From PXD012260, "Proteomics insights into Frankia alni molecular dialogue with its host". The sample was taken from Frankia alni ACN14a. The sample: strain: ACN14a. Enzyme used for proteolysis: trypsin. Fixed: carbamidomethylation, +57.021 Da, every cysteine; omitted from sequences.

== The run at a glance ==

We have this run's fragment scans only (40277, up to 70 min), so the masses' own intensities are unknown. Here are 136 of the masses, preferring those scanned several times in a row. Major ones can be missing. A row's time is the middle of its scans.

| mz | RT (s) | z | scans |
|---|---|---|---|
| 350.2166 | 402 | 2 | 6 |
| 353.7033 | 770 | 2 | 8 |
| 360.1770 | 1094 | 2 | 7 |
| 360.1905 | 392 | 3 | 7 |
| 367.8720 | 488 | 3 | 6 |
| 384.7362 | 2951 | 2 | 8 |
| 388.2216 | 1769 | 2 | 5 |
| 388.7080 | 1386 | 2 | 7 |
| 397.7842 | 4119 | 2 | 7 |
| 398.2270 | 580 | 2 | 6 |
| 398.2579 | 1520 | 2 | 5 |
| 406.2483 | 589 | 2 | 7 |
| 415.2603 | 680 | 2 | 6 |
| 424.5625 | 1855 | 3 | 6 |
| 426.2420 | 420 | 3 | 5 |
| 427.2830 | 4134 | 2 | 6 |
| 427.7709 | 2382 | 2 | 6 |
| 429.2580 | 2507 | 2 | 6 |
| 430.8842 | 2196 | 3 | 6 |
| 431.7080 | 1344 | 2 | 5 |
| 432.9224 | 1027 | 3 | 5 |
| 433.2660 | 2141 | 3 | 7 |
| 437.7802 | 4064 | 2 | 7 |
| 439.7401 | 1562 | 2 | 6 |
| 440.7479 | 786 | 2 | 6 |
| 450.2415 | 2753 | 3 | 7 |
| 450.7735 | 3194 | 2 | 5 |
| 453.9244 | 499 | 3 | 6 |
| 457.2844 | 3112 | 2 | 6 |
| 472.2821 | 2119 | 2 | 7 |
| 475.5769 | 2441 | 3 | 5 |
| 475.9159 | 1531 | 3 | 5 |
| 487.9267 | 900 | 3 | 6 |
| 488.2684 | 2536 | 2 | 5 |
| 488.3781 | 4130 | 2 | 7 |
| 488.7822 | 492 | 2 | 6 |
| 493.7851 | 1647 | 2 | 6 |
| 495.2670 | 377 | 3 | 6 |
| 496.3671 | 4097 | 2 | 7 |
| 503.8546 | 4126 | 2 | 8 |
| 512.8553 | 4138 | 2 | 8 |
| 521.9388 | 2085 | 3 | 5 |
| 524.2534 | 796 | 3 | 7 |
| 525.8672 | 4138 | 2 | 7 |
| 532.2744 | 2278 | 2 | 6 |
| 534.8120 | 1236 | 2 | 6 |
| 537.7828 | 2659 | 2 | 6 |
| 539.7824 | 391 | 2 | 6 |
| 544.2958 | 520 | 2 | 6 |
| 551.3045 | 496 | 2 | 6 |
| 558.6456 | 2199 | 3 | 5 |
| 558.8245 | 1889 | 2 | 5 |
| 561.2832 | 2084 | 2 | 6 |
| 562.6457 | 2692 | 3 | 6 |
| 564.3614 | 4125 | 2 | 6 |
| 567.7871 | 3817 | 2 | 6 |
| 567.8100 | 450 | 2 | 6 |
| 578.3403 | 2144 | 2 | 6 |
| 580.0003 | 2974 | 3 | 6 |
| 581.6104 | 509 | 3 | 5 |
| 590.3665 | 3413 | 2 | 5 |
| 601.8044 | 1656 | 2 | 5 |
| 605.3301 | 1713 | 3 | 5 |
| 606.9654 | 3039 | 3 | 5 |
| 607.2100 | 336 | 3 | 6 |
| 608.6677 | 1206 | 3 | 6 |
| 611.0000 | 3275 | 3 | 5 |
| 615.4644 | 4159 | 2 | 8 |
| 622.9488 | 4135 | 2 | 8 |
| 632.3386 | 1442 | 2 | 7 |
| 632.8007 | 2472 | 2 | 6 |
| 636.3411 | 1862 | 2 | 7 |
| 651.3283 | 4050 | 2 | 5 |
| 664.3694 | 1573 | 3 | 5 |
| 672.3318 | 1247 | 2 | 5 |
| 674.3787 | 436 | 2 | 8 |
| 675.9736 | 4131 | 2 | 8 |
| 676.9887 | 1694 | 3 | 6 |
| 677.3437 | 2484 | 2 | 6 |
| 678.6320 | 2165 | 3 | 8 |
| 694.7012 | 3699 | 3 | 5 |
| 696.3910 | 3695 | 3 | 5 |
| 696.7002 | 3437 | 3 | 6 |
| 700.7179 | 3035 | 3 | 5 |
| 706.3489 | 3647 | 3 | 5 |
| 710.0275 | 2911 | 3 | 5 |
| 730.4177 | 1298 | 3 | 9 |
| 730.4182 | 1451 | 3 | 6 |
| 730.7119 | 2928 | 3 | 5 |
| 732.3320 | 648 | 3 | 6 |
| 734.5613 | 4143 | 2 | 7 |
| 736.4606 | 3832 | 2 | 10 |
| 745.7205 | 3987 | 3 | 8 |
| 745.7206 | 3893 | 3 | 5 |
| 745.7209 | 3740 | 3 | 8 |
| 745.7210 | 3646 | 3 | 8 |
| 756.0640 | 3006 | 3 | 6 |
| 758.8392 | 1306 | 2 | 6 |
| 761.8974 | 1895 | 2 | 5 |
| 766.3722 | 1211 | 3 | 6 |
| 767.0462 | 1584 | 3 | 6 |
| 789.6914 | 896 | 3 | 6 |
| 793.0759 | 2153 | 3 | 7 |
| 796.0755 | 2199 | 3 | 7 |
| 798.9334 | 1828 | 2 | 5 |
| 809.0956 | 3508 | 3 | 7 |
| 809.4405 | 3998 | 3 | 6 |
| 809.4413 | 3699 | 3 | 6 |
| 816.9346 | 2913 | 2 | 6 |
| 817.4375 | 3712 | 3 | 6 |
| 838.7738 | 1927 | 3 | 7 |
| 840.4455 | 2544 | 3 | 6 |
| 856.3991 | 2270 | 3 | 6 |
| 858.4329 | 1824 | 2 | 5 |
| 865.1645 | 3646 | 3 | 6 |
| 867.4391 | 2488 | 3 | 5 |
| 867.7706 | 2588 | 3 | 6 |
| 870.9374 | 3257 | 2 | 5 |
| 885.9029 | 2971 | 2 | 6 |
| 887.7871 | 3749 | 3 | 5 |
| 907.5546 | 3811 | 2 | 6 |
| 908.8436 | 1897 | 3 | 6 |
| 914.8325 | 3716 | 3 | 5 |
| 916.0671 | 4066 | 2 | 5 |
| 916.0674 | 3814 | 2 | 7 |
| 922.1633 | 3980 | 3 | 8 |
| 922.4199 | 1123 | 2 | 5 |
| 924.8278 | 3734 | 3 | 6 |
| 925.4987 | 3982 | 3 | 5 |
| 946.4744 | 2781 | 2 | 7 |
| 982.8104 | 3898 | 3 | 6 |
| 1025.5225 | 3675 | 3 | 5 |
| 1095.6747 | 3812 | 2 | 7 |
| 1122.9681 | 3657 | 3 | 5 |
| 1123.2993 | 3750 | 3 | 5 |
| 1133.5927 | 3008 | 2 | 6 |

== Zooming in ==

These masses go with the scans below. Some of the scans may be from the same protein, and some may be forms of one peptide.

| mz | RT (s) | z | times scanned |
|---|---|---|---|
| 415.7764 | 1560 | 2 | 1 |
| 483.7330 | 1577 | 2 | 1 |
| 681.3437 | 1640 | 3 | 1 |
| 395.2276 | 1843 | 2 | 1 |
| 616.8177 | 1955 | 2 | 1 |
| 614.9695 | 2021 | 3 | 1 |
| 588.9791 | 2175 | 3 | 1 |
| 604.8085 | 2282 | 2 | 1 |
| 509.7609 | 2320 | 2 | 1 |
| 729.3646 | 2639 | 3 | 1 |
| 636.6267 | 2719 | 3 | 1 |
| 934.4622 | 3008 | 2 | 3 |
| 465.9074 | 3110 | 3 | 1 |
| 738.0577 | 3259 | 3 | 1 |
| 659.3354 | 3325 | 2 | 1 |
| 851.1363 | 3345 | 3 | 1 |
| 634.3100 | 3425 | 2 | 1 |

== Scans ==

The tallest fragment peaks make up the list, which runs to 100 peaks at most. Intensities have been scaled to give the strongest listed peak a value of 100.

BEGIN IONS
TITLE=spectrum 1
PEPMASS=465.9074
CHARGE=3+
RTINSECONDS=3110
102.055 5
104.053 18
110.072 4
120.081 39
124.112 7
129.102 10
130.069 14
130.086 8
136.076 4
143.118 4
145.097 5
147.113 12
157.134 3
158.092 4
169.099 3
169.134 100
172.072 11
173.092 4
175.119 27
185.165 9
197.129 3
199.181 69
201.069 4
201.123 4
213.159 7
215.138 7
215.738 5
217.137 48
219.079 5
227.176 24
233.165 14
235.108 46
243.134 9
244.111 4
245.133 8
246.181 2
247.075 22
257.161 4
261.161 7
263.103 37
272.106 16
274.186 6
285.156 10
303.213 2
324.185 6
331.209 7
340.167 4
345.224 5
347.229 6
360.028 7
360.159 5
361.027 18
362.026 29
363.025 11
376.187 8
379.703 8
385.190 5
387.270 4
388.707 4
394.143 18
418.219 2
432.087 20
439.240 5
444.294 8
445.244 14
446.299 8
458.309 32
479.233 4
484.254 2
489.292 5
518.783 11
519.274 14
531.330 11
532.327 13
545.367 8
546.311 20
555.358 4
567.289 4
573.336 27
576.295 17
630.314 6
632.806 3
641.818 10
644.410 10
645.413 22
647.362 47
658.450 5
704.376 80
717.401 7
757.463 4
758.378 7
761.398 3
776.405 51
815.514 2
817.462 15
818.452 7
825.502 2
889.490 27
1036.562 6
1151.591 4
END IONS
Likeliest peptide: LMDFLETGWRK
Confidence in the match: 99%
Runners-up: none close
Peak labels:
102.055: imm. E
104.053: imm. M
120.081: imm. F
129.102: y1-H2O+
130.086: y1-NH3+
147.113: y1+
217.137: a2+
245.133: b2+
303.213: y2+
324.185: y5++
360.159: b3+
376.187: internal DFL
379.703: y6-H2O++
388.707: y6++
394.143: internal MDF
445.244: y7++
489.292: y3+
518.783: y8++
546.311: y4+
567.289: y9-H2O++
576.295: y9++
632.806: y10-H2O++
641.818: y10++
647.362: y5+
776.405: y6+
889.490: y7+
1036.562: y8+
1151.591: y9+

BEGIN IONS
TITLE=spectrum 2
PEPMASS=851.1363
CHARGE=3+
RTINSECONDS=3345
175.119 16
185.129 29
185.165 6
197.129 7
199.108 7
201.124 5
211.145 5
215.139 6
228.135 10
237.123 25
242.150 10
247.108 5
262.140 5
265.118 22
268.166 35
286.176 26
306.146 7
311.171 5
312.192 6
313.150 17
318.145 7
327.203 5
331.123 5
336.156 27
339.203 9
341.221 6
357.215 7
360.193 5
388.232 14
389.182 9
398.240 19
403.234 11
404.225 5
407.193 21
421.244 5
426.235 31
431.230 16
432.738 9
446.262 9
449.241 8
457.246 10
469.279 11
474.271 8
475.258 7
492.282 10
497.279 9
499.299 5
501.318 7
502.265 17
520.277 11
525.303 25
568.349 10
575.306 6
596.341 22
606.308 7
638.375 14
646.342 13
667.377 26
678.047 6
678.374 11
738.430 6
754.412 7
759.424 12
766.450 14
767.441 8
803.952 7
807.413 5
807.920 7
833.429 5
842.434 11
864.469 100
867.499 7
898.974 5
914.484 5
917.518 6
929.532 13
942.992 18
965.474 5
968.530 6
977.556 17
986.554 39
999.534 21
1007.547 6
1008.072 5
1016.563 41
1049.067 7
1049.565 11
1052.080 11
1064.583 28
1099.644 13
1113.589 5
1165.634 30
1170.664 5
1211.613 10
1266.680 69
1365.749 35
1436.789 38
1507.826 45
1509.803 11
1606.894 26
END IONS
Likeliest peptide: ALTYAPTGGIVAAVTTSLPEHIGGVR
Confidence in the match: 99%
Runners-up: none close
Peak labels:
175.119: y1+
185.129: b2+
197.129: internal LT-H2O
199.108: internal PT
201.124: internal VT
211.145: internal LP
215.139: internal LT
228.135: internal GGI
237.123: internal TY-CO
242.150: internal VAA
247.108: internal TY-H2O
265.118: internal TY
268.166: b3-H2O+
286.176: b3+
313.150: internal PTGG
318.145: internal TYA-H2O
327.203: internal GGIV
336.156: internal TYA
341.221: internal GIVA
388.232: y4+
421.244: a4+
426.235: internal PTGGI
431.230: b4-H2O+
432.738: y8++
449.241: b4+
492.282: a5+
501.318: y5+
502.265: b5-H2O+
520.277: b5+
525.303: internal PTGGIV
638.375: y6+
754.412: y15++
803.952: y16++
864.469: y8+
917.518: y19++
977.556: y9+
1016.563: y21++
1052.080: y22++
1064.583: y10+
1165.634: y11+
1266.680: y12+
1365.749: y13+
1436.789: y14+
1507.826: y15+
1606.894: y16+

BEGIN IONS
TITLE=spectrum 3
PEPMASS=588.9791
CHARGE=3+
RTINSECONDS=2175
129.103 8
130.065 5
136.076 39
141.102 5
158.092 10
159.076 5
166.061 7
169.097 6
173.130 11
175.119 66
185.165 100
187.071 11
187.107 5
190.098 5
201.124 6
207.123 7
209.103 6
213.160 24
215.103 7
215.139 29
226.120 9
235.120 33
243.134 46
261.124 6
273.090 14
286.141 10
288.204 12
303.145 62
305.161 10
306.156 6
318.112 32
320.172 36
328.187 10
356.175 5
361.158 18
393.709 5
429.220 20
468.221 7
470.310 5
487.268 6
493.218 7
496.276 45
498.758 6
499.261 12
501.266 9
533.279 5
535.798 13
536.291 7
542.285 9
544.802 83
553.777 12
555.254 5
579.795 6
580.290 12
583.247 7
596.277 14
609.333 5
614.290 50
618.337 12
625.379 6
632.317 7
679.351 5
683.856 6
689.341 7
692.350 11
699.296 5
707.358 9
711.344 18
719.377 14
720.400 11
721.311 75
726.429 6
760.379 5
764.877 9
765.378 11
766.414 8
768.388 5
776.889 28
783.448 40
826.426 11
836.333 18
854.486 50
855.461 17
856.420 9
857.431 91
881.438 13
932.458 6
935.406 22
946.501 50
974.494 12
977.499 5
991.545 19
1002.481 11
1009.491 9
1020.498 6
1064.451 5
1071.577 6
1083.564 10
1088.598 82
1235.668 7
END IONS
Likeliest peptide: IVDAMFPHAGTHTVLR
Confidence in the match: 99%
Runners-up: none close
Peak labels:
158.092: y1-NH3+
175.119: y1+
185.165: a2+
213.160: b2+
286.141: internal VDA
288.204: y2+
306.156: internal PHA
318.112: internal DAM
328.187: b3+
470.310: y4-H2O+
487.268: y9-H2O++
496.276: y9++
535.798: y10-H2O++
536.291: y10-NH3++
544.802: y10++
609.333: y11-H2O++
618.337: y11++
625.379: y5+
683.856: y12++
719.377: y13++
726.429: y6+
776.889: y14++
783.448: y7+
826.426: y15++
854.486: y8+
991.545: y9+
1071.577: y10-NH3+
1088.598: y10+
1235.668: y11+

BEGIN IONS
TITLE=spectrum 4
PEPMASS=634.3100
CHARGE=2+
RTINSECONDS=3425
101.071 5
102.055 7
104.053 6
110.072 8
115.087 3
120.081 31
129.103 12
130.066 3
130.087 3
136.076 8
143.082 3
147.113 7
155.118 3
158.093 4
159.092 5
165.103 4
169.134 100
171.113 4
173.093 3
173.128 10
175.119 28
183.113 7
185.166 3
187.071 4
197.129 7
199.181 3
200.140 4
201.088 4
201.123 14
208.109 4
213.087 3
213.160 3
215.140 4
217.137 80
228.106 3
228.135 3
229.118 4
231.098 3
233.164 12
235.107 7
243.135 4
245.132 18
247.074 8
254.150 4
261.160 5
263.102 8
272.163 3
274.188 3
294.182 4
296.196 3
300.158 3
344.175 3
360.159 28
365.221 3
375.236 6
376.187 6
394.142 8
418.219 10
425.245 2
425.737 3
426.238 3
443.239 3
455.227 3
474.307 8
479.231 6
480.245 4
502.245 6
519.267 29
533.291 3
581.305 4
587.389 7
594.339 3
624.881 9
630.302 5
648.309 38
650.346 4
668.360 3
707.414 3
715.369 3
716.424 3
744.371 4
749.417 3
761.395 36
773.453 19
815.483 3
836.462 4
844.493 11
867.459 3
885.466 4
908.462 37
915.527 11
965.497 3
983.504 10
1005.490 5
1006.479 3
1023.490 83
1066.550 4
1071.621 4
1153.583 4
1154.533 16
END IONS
Against scan 1, the neutral mass is about 128.09 Da lighter. The peaks in common include scan 1's b2+ and b3+. Moved by the same mass: that scan's y2+ to 175.119 (y1+ here), y4+ to 418.219 (y3+ here), y5+ to 519.267 (y4+ here), y6+ to 648.309 (y5+ here), y7+ to 761.395 (y6+ here).
Likeliest peptide: LMDFLETGWR
Confidence in the match: 99%
Runners-up: none close
Peak labels:
102.055: imm. E
104.053: imm. M
120.081: imm. F
158.093: y1-NH3+
159.092: imm. W
175.119: y1+
213.087: internal ET-H2O
215.140: internal LE-CO
217.137: a2+
231.098: internal ET
233.164: internal FL-CO
235.107: internal DF-CO
243.135: internal LE
245.132: b2+
247.074: internal MD
261.160: internal FL
263.102: internal DF
344.175: y2-NH3+
360.159: b3+
376.187: internal DFL
394.142: internal MDF
418.219: y3+
502.245: y4-NH3+
519.267: y4+
630.302: y5-H2O+
648.309: y5+
744.371: y6-NH3+
761.395: y6+
908.462: y7+
1023.490: y8+
1154.533: y9+
Likely also present: LSAATAAEIGVAAGELVTVR, 3+, precursor 633.69. Ions: b2+ 201.123, b3+ 272.163, y2+ 274.188, y3+ 375.236, y4+ 474.307, y5+ 587.389, y7+ 773.453, y8+ 844.493, b10+ 885.466, y9+ 915.527, y11+ 1071.621

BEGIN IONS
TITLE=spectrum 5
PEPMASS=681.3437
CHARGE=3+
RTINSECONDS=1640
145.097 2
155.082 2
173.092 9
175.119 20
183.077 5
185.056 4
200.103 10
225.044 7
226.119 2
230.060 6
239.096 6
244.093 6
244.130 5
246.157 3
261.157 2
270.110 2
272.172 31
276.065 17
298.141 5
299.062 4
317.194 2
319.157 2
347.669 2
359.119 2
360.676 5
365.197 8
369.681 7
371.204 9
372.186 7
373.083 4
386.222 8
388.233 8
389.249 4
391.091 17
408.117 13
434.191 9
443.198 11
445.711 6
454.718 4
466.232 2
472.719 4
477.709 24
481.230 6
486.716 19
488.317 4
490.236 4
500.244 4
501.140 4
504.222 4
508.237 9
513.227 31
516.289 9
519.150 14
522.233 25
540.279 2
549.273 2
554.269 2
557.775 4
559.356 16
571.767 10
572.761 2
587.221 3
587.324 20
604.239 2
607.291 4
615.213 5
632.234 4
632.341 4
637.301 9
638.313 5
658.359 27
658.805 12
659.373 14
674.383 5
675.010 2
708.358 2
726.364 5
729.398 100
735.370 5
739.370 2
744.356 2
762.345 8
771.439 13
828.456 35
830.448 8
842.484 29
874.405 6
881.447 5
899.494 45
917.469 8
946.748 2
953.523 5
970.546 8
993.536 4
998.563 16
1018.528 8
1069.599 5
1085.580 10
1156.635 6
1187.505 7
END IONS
Likeliest peptide: RVDEHTM[+15.9949]SAVAGPDAVTLR isolated at M+1
Confidence in the match: 99%
Runners-up: none close
Peak labels:
175.119: y1+
226.119: internal AGP
270.110: internal GPD
319.157: b5++
360.676: b6-H2O++
369.681: b6++
371.204: b3+
386.222: y7++
389.249: y3+
434.191: b7-H2O++
443.198: b7++
477.709: b8-H2O++
486.716: b8++
488.317: y4+
500.244: b4+
513.227: b9-H2O++
522.233: b9++
559.356: y5+
571.767: b10++
607.291: b11++
637.301: b5+
674.383: y6+
675.010: parent-H2O+++
771.439: y7+
828.456: y8+
899.494: y9+
998.563: y10+
1069.599: y11+
1156.635: y12+

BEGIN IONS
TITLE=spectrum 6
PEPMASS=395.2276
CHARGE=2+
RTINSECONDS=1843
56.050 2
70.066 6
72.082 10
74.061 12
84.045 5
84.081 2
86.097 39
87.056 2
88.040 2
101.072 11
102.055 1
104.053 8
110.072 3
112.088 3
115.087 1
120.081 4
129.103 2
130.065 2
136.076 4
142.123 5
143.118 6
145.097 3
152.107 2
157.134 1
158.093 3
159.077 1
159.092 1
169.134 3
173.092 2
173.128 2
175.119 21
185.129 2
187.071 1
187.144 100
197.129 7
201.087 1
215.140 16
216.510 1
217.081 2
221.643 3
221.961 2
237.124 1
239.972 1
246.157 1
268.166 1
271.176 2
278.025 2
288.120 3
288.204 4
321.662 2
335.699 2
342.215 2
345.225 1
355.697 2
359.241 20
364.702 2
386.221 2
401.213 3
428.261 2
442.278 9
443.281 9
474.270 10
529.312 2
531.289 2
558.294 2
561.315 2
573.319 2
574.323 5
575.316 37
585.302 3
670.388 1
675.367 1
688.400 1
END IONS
Likeliest peptide: TLTDALR
Confidence in the match: 99%
Runners-up: none close
Peak labels:
74.061: a1+
86.097: imm. L/I
88.040: imm. D
112.088: imm. R-NH3
157.134: internal AL-CO
158.093: y1-NH3+
159.077: internal DA-CO
175.119: y1+
185.129: internal AL
187.071: internal DA
187.144: a2+
197.129: b2-H2O+
215.140: b2+
217.081: internal TD
271.176: y2-NH3+
288.120: internal TDA
288.204: y2+
335.699: y6-H2O++
342.215: y3-NH3+
359.241: y3+
386.221: parent-H2O++
474.270: y4+
558.294: y5-NH3+
575.316: y5+
670.388: y6-H2O+
688.400: y6+

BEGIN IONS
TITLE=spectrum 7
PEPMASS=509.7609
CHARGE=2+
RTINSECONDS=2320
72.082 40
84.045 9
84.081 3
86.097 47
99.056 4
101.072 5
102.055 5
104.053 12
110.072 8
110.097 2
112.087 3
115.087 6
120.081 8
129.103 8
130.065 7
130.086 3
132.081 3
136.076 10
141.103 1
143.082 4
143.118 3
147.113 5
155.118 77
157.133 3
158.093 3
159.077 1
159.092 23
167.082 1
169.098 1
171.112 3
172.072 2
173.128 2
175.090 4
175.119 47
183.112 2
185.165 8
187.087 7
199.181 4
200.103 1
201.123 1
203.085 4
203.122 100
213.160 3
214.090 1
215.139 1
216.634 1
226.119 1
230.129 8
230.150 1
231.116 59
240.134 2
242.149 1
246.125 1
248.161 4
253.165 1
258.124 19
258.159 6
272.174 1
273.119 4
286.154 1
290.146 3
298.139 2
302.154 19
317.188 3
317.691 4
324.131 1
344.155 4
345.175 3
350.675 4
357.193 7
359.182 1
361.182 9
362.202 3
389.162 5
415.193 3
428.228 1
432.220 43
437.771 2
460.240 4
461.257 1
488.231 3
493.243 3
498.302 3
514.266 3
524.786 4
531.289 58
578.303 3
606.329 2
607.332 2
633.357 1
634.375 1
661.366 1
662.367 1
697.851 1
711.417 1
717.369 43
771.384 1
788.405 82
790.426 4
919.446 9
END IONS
Likeliest peptide: VMAWVAADR
Confidence in the match: 99%
Runners-up: none close
Peak labels:
72.082: imm. V
104.053: imm. M
112.087: imm. R-NH3
115.087: internal AA-CO
143.082: internal AA
143.118: internal VA-CO
158.093: y1-NH3+
159.092: imm. W
171.112: internal VA
175.090: internal MA-CO
175.119: y1+
203.085: internal MA
203.122: a2+
230.129: internal AW-CO
231.116: b2+
242.149: internal VAA
258.124: internal AW
258.159: internal WV-CO
273.119: y2-NH3+
286.154: internal WV
290.146: y2+
302.154: b3+
344.155: y3-NH3+
350.675: y6-NH3++
357.193: internal AWV
361.182: y3+
389.162: internal MAW
415.193: y4-NH3+
428.228: internal AWVA
432.220: y4+
460.240: a4+
488.231: b4+
514.266: y5-NH3+
531.289: y5+
717.369: y6+
771.384: y7-NH3+
788.405: y7+
919.446: y8+

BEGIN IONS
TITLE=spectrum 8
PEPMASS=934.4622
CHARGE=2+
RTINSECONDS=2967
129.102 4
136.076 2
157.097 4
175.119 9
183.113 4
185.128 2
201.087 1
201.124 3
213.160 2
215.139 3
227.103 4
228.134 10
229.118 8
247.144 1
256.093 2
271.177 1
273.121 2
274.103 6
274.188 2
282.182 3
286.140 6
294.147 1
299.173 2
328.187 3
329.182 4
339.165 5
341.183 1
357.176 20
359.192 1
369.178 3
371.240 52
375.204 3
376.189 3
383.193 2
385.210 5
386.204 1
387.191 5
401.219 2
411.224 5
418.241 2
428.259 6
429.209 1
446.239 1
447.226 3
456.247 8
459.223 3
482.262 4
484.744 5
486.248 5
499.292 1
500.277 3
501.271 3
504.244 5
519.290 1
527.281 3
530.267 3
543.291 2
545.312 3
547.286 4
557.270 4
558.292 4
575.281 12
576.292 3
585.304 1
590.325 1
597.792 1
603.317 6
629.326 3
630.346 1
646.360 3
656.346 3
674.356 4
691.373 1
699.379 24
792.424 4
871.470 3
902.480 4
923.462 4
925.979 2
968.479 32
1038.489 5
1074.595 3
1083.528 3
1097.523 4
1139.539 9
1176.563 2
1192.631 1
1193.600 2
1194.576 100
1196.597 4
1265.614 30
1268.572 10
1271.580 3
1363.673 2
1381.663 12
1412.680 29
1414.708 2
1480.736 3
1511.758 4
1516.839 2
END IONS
Likeliest peptide: GDTLVLETDMTTASGTVR isolated at M+1
Confidence in the match: 99%
Runners-up: none close
Peak labels:
175.119: y1+
256.093: b3-H2O+
274.103: b3+
274.188: y2+
359.192: a4+
369.178: b4-H2O+
387.191: b4+
519.290: y5+
590.325: y6+
691.373: y7+
792.424: y8+
923.462: y9+
1038.489: y10+
1139.539: y11+
1268.572: y12+
1381.663: y13+
1480.736: y14+

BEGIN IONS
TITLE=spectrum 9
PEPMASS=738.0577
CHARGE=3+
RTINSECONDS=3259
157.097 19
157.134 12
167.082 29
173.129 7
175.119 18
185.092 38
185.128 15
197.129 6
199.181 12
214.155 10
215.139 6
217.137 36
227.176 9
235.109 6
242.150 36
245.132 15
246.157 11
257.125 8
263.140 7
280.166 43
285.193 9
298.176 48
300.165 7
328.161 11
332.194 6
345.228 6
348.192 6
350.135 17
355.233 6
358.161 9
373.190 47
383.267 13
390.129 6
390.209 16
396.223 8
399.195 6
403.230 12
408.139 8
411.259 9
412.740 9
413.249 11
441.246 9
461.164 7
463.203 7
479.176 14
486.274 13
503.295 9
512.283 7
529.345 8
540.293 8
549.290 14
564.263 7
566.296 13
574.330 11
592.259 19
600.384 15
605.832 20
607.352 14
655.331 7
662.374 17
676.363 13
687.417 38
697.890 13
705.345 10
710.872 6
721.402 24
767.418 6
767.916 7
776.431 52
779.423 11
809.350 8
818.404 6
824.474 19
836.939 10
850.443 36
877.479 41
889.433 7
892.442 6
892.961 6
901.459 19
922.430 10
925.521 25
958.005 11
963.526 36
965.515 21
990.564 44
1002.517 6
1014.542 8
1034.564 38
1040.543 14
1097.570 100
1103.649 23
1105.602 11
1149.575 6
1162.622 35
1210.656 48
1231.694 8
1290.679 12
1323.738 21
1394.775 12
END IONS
Likeliest peptide: PSLIEDYALIGDTHSAALVAR
Confidence in the match: 99%
Runners-up: none close
Peak labels:
157.097: a2+
167.082: b2-H2O+
175.119: y1+
185.092: b2+
199.181: internal LI-CO
227.176: internal LI
235.109: internal YA
246.157: y2+
280.166: b3-H2O+
298.176: b3+
345.228: y3+
348.192: internal YAL
350.135: internal DYA
355.233: internal ALIG
358.161: internal IED
383.267: a4+
390.129: internal EDY-H2O
408.139: internal EDY
411.259: b4+
412.740: y8++
479.176: internal EDYA
529.345: y5+
549.290: y11++
600.384: y6+
605.832: y12++
655.331: b6+
662.374: y13++
687.417: y7+
697.890: y14++
779.423: y15++
824.474: y8+
836.939: y16++
889.433: b8+
901.459: y17++
925.521: y9+
958.005: y18++
1002.517: b9+
1014.542: y19++
1040.543: y10+
1097.570: y11+
1210.656: y12+
1323.738: y13+
1394.775: y14+
Likely also present: LAGAGAALEFAIGTGR, 2+, precursor 737.90. Ions: b2+ 185.128, b3+ 242.150, y4+ 390.209, b6+ 441.246, y5+ 503.295, b7+ 512.283, y6+ 574.330, y7+ 721.402, y8+ 850.443, y9+ 963.526, y10+ 1034.564, y11+ 1105.602, y12+ 1162.622, y14+ 1290.679

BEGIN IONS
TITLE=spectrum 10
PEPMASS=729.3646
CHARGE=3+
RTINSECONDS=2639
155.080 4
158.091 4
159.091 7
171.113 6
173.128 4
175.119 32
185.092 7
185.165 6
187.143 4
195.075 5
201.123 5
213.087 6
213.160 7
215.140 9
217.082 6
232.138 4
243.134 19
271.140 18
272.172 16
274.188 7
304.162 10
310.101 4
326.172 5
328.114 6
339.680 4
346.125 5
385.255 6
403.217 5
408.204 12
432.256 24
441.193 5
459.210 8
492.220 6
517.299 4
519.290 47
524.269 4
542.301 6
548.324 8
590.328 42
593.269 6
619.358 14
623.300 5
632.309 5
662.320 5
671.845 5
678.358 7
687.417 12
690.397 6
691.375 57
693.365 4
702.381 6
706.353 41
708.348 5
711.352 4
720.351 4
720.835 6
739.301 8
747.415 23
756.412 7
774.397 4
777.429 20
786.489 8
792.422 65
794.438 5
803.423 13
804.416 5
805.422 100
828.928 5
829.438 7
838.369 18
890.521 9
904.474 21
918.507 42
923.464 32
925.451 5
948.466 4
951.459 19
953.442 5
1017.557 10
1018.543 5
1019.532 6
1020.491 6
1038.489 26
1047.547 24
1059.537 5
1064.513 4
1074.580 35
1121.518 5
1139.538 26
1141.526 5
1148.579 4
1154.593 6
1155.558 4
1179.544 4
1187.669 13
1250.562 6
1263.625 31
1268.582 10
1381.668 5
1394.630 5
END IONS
Likeliest peptide: YRGDTLVLETDMTTASGTVR
Confidence in the match: 99%
Runners-up: none close
Peak labels:
158.091: y1-NH3+
173.128: internal TV-CO
175.119: y1+
185.165: internal LV-CO
187.143: internal TL-CO
201.123: internal TV
213.160: internal LV
215.140: internal TL
217.082: internal DT
243.134: internal LE
274.188: y2+
328.114: internal ETD-H2O
346.125: internal ETD
403.217: b7++
432.256: y4+
459.210: internal LETD
492.220: b4+
519.290: y5+
590.328: y6+
593.269: b5+
678.358: a6+
691.375: y7+
706.353: b6+
777.429: a7+
792.422: y8+
805.422: b7+
918.507: b8+
923.464: y9+
925.451: y18-NH3++
1038.489: y10+
1047.547: b9+
1121.518: y11-H2O+
1139.538: y11+
1250.562: y12-H2O+
1263.625: b11+
1268.582: y12+
1381.668: y13+
Likely also present: AAQLGLTTAVVEER, 2+, precursor 729.40. Ions: b3+ 271.140, y2+ 304.162, y6+ 702.381, y7+ 803.423, y8+ 904.474, y9+ 1017.557, y10+ 1074.580, y11+ 1187.669

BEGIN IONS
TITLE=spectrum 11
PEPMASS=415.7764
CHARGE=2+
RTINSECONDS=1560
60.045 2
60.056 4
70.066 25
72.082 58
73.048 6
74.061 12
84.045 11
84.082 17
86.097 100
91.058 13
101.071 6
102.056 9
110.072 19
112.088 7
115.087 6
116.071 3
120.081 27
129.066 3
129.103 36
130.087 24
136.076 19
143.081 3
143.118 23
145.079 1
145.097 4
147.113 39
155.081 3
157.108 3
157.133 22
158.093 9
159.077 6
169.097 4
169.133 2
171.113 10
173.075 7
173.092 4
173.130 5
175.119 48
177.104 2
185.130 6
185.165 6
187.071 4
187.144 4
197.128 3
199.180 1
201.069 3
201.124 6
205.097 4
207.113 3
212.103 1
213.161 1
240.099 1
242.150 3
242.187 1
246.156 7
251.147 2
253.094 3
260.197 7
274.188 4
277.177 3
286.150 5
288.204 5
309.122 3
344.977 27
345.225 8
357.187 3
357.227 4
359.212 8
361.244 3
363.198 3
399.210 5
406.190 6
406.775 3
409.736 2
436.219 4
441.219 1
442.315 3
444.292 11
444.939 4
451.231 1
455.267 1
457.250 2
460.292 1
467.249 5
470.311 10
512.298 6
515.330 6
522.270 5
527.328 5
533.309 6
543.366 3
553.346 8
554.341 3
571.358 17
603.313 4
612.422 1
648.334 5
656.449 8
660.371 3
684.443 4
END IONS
Likeliest peptide: RSLITLK
Confidence in the match: 95%
Runners-up: none close
Peak labels:
60.045: imm. S
74.061: imm. T
84.082: imm. K-NH3
86.097: imm. L/I
112.088: imm. R-NH3
129.103: y1-H2O+
130.087: y1-NH3+
147.113: y1+
242.187: y2-H2O+
260.197: y2+
277.177: b5-H2O++
357.227: b3+
361.244: y3+
406.775: parent-H2O++
442.315: a4+
470.311: b4+
543.366: a5+
553.346: b5-H2O+
571.358: b5+
656.449: a6+
684.443: b6+

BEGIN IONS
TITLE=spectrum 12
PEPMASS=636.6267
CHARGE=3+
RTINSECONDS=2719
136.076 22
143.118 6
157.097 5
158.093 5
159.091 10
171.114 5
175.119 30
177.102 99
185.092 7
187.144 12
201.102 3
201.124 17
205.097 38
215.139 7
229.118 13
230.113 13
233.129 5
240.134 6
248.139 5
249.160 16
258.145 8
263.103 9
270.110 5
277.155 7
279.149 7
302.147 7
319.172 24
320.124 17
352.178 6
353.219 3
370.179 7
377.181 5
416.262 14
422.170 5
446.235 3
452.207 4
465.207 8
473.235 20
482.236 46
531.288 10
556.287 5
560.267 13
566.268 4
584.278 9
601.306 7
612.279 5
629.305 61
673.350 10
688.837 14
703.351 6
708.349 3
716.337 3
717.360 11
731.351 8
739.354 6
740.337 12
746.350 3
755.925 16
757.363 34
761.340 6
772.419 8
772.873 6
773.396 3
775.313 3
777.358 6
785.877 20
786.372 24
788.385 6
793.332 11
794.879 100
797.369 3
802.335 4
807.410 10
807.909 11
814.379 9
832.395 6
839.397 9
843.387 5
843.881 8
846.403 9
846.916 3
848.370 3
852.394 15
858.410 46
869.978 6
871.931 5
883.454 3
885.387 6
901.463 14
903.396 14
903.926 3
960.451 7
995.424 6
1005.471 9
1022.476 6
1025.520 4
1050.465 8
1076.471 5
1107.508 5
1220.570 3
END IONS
Likeliest peptide: GFDPDRNTFTQFYGSR
Confidence in the match: 99%
Runners-up: none close
Peak labels:
136.076: imm. Y
158.093: y1-NH3+
175.119: y1+
177.102: a2+
205.097: b2+
230.113: internal TQ
263.103: internal FD
302.147: y3-NH3+
319.172: y3+
320.124: b3+
370.179: y6-H2O++
377.181: internal FTQ
465.207: y4-NH3+
482.236: y4+
584.278: internal PDRNT
612.279: y5-NH3+
629.305: y5+
688.837: y11++
731.351: internal PDRNTF
739.354: y6-H2O+
740.337: y6-NH3+
746.350: y12++
757.363: y6+
785.877: y13-H2O++
786.372: y13-NH3++
794.879: y13++
843.387: y14-H2O++
843.881: y14-NH3++
852.394: y14++
858.410: y7+
885.387: b8-H2O+
903.396: b8+
1005.471: y8+
1022.476: a9+
1050.465: b9+
1220.570: y10+

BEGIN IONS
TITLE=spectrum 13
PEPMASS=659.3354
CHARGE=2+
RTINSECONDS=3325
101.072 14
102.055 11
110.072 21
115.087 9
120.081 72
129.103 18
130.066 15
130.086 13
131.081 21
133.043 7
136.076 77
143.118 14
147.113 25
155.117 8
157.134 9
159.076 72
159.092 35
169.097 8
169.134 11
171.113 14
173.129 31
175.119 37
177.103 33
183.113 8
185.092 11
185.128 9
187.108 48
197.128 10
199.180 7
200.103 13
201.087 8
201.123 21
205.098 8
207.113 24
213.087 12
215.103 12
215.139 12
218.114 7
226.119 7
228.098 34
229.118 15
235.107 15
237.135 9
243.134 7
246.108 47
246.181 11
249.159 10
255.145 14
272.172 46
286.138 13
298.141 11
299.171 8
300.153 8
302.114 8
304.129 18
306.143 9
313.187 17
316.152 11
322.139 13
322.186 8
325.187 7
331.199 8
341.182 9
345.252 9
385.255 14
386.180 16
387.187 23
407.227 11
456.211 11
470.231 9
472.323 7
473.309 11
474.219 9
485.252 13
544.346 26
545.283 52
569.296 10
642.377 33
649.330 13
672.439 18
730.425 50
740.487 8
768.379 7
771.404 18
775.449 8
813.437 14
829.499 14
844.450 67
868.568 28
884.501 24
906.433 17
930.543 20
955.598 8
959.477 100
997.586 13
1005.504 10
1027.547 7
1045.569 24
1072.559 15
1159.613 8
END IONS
Likeliest peptide: TGSIDWLCLPR
Confidence in the match: 99%
Runners-up: none close
Peak labels:
131.081: a2+
133.043: imm. C(cam)
159.076: b2+
159.092: imm. W
175.119: y1+
218.114: a3+
228.098: b3-H2O+
246.108: b3+
255.145: y2-NH3+
272.172: y2+
298.141: internal SID-H2O
316.152: internal SID
341.182: b4-H2O+
385.255: y3+
456.211: b5-H2O+
474.219: b5+
545.283: y4+
844.450: y6+
959.477: y7+
1072.559: y8+

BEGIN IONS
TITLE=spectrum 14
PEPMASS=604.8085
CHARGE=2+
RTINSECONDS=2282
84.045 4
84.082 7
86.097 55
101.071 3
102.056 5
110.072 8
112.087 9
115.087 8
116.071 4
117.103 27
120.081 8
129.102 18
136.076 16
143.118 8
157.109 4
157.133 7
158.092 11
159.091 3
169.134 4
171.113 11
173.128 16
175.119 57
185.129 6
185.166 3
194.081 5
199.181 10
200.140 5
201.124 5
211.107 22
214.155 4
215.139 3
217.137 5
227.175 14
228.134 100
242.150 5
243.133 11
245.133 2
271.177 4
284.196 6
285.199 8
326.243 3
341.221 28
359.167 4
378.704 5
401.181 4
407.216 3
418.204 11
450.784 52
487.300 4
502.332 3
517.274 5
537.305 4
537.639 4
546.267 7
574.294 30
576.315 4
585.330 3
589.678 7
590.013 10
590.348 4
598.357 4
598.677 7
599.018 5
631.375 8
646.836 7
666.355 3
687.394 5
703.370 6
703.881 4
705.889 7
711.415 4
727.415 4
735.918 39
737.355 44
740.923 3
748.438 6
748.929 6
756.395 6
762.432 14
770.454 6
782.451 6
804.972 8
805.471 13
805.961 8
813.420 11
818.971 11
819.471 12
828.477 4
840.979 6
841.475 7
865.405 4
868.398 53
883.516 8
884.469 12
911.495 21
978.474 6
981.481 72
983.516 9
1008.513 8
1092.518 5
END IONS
Likeliest peptide: VQIMYGVGGER
Confidence in the match: 99%
Runners-up: none close
Peak labels:
84.045: imm. E-H2O
86.097: imm. L/I
101.071: imm. Q
102.056: imm. E
112.087: imm. R-NH3
136.076: imm. Y
157.109: y1-H2O+
158.092: y1-NH3+
175.119: y1+
200.140: a2+
211.107: b2-NH3+
214.155: internal QI-CO
217.137: internal IM-CO
228.134: b2+
242.150: internal QI
245.133: internal IM
341.221: b3+
401.181: y4-NH3+
418.204: y4+
517.274: y5+
546.267: y10-H2O++
574.294: y6+
737.355: y7+
868.398: y8+
981.481: y9+
1092.518: y10-NH3+
Likely also present: LARPTTAAELRETLLR, 3+, precursor 604.35. Ions: b2+ 185.129, y4+ 502.332, y5+ 631.375, b7+ 711.415, b8+ 782.451, b9+ 911.495

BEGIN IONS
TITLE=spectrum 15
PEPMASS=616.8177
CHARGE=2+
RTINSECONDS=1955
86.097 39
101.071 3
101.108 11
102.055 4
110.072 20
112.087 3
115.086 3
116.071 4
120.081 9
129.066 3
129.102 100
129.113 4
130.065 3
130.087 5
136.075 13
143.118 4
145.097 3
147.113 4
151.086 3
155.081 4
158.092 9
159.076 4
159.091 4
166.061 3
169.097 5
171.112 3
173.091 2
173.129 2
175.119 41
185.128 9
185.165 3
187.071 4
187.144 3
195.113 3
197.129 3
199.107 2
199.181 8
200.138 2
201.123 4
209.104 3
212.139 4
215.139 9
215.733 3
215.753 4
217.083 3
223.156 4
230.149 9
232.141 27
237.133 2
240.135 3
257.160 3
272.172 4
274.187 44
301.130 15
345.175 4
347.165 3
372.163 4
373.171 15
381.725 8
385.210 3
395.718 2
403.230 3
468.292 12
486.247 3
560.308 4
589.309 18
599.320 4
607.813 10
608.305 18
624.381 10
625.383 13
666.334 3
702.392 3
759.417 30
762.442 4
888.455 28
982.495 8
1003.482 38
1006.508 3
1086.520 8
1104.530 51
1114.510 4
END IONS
Likeliest peptide: KTDEGIWEVR
Confidence in the match: 99%
Runners-up: none close
Peak labels:
86.097: imm. L/I
101.108: a1+
102.055: imm. E
112.087: imm. R-NH3
129.113: imm. R
143.118: internal GI-CO
158.092: y1-NH3+
159.076: internal EG-CO
159.091: imm. W
171.112: internal GI
175.119: y1+
187.071: internal EG
212.139: b2-H2O+
217.083: internal TD
230.149: b2+
257.160: y2-NH3+
274.187: y2+
345.175: b3+
403.230: y3+
589.309: y4+
607.813: parent-H2O++
608.305: parent-NH3++
702.392: y5+
759.417: y6+
888.455: y7+
1003.482: y8+
1086.520: y9-H2O+
1104.530: y9+

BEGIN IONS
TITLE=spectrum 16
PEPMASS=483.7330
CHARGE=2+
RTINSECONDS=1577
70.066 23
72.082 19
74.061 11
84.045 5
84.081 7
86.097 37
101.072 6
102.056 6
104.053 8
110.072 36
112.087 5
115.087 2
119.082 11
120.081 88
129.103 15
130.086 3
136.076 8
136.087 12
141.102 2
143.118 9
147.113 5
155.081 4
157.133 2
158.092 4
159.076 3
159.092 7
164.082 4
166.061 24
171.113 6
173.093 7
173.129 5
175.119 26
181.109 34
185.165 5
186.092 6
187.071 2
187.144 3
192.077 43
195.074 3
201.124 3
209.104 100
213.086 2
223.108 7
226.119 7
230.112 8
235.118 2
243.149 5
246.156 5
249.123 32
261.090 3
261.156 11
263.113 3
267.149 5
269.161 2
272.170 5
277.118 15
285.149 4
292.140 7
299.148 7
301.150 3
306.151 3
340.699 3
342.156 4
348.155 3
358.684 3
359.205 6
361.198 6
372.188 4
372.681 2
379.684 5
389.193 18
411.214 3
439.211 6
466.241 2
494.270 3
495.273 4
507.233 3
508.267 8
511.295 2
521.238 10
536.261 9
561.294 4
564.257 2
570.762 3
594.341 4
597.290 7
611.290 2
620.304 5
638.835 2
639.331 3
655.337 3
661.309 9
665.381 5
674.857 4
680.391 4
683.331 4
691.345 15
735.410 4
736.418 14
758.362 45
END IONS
Likeliest peptide: AHPPGHFFG
Confidence in the match: 99%
Runners-up: none close
Peak labels:
70.066: imm. P
110.072: imm. H
120.081: imm. F
181.109: a2+
209.104: b2+
223.108: y2+
292.140: internal PGH
299.148: b6++
342.156: internal GHF
372.681: b7++
379.684: y7++
389.193: internal HPPG
439.211: internal PGHF
507.233: y4+
536.261: internal PPGHF
564.257: y5+
597.290: b6+
661.309: y6+
683.331: internal PPGHFF
758.362: y7+
Likely also present: TQAAVFATR, 2+, precursor 482.76. Ions: y1+ 175.119, b2+ 230.112, b3+ 301.150, b4+ 372.188, y4+ 494.270, y7+ 735.410

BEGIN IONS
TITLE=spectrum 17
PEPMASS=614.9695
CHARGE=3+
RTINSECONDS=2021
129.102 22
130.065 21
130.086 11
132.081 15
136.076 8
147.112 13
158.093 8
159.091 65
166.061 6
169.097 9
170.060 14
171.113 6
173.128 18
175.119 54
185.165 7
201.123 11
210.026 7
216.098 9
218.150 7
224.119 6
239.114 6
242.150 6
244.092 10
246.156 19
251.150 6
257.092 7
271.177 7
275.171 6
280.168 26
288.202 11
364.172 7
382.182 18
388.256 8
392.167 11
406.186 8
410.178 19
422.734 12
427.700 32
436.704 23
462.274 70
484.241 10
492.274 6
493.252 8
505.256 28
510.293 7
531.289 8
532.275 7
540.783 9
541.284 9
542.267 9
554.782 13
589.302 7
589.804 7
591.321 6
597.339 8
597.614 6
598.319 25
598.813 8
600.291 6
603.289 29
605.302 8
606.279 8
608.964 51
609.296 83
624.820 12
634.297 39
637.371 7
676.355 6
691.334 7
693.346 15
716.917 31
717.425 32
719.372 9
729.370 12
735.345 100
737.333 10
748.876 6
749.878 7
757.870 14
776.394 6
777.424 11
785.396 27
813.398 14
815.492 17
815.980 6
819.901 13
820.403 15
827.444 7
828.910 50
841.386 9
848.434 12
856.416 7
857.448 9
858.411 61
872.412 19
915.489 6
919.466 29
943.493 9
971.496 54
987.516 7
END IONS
Likeliest peptide: WSALRDEIHTEVCAR
Confidence in the match: 99%
Runners-up: none close
Peak labels:
158.093: y1-NH3+
159.091: imm. W
175.119: y1+
239.114: internal HT
246.156: y2+
251.150: internal IH
406.186: y3+
427.700: y7-H2O++
436.704: y7++
484.241: y8-H2O++
493.252: y8++
505.256: y4+
554.782: b9++
605.302: b10++
606.279: y10-H2O++
608.964: parent-H2O+++
609.296: parent-NH3+++
634.297: y5+
719.372: b12++
729.370: b6+
735.345: y6+
749.878: y12++
776.394: y13-H2O++
785.396: y13++
819.901: y14-H2O++
820.403: y14-NH3++
828.910: y14++
841.386: b7-NH3+
858.411: b7+
872.412: y7+
971.496: b8+

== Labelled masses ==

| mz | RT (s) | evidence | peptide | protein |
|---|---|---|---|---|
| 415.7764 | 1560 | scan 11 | RSLITLK | Trehalase (Q0RH64) |
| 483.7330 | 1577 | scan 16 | AHPPGHFFG | Trehalase (Q0RH64) |
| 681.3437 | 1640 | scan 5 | RVDEHTM[+15.9949]SAVAGPDAVTLR isolated at M+1 | Trehalase (Q0RH64) |
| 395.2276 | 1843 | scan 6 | TLTDALR | Trehalase (Q0RH64) |
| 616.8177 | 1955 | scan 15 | KTDEGIWEVR | Trehalase (Q0RH64) |
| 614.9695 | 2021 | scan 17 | WSALRDEIHTEVCAR | Trehalase (Q0RH64) |
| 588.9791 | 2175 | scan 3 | IVDAMFPHAGTHTVLR | Trehalase (Q0RH64) |
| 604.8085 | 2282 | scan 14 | VQIMYGVGGER | Trehalase (Q0RH64) |
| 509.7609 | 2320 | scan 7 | VMAWVAADR | Trehalase (Q0RH64) |
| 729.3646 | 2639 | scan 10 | YRGDTLVLETDMTTASGTVR | Trehalase (Q0RH64) |
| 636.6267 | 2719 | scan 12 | GFDPDRNTFTQFYGSR | Trehalase (Q0RH64) |
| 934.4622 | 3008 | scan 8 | GDTLVLETDMTTASGTVR isolated at M+1 | Trehalase (Q0RH64) |
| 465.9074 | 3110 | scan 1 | LMDFLETGWRK | Trehalase (Q0RH64) |
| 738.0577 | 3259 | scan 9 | PSLIEDYALIGDTHSAALVAR | Trehalase (Q0RH64) |
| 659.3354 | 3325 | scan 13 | TGSIDWLCLPR | Trehalase (Q0RH64) |
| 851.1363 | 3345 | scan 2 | ALTYAPTGGIVAAVTTSLPEHIGGVR | Trehalase (Q0RH64) |
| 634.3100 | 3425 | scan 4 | LMDFLETGWR | Trehalase (Q0RH64) |

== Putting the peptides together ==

- Scans 1, 2, 3, 4, 5, 6, 7, 8, 9, 10, 11, 12, 13, 14, 15, 16 and 17: 17 peptides of Trehalase (FRAAL4527, Q0RH64). These scans cover residues 2-33, 67-102, 132-150, 223-255, 301-311, 392-411, 422-430, 447-477, 604-610 and 620-628 of its 628 residues.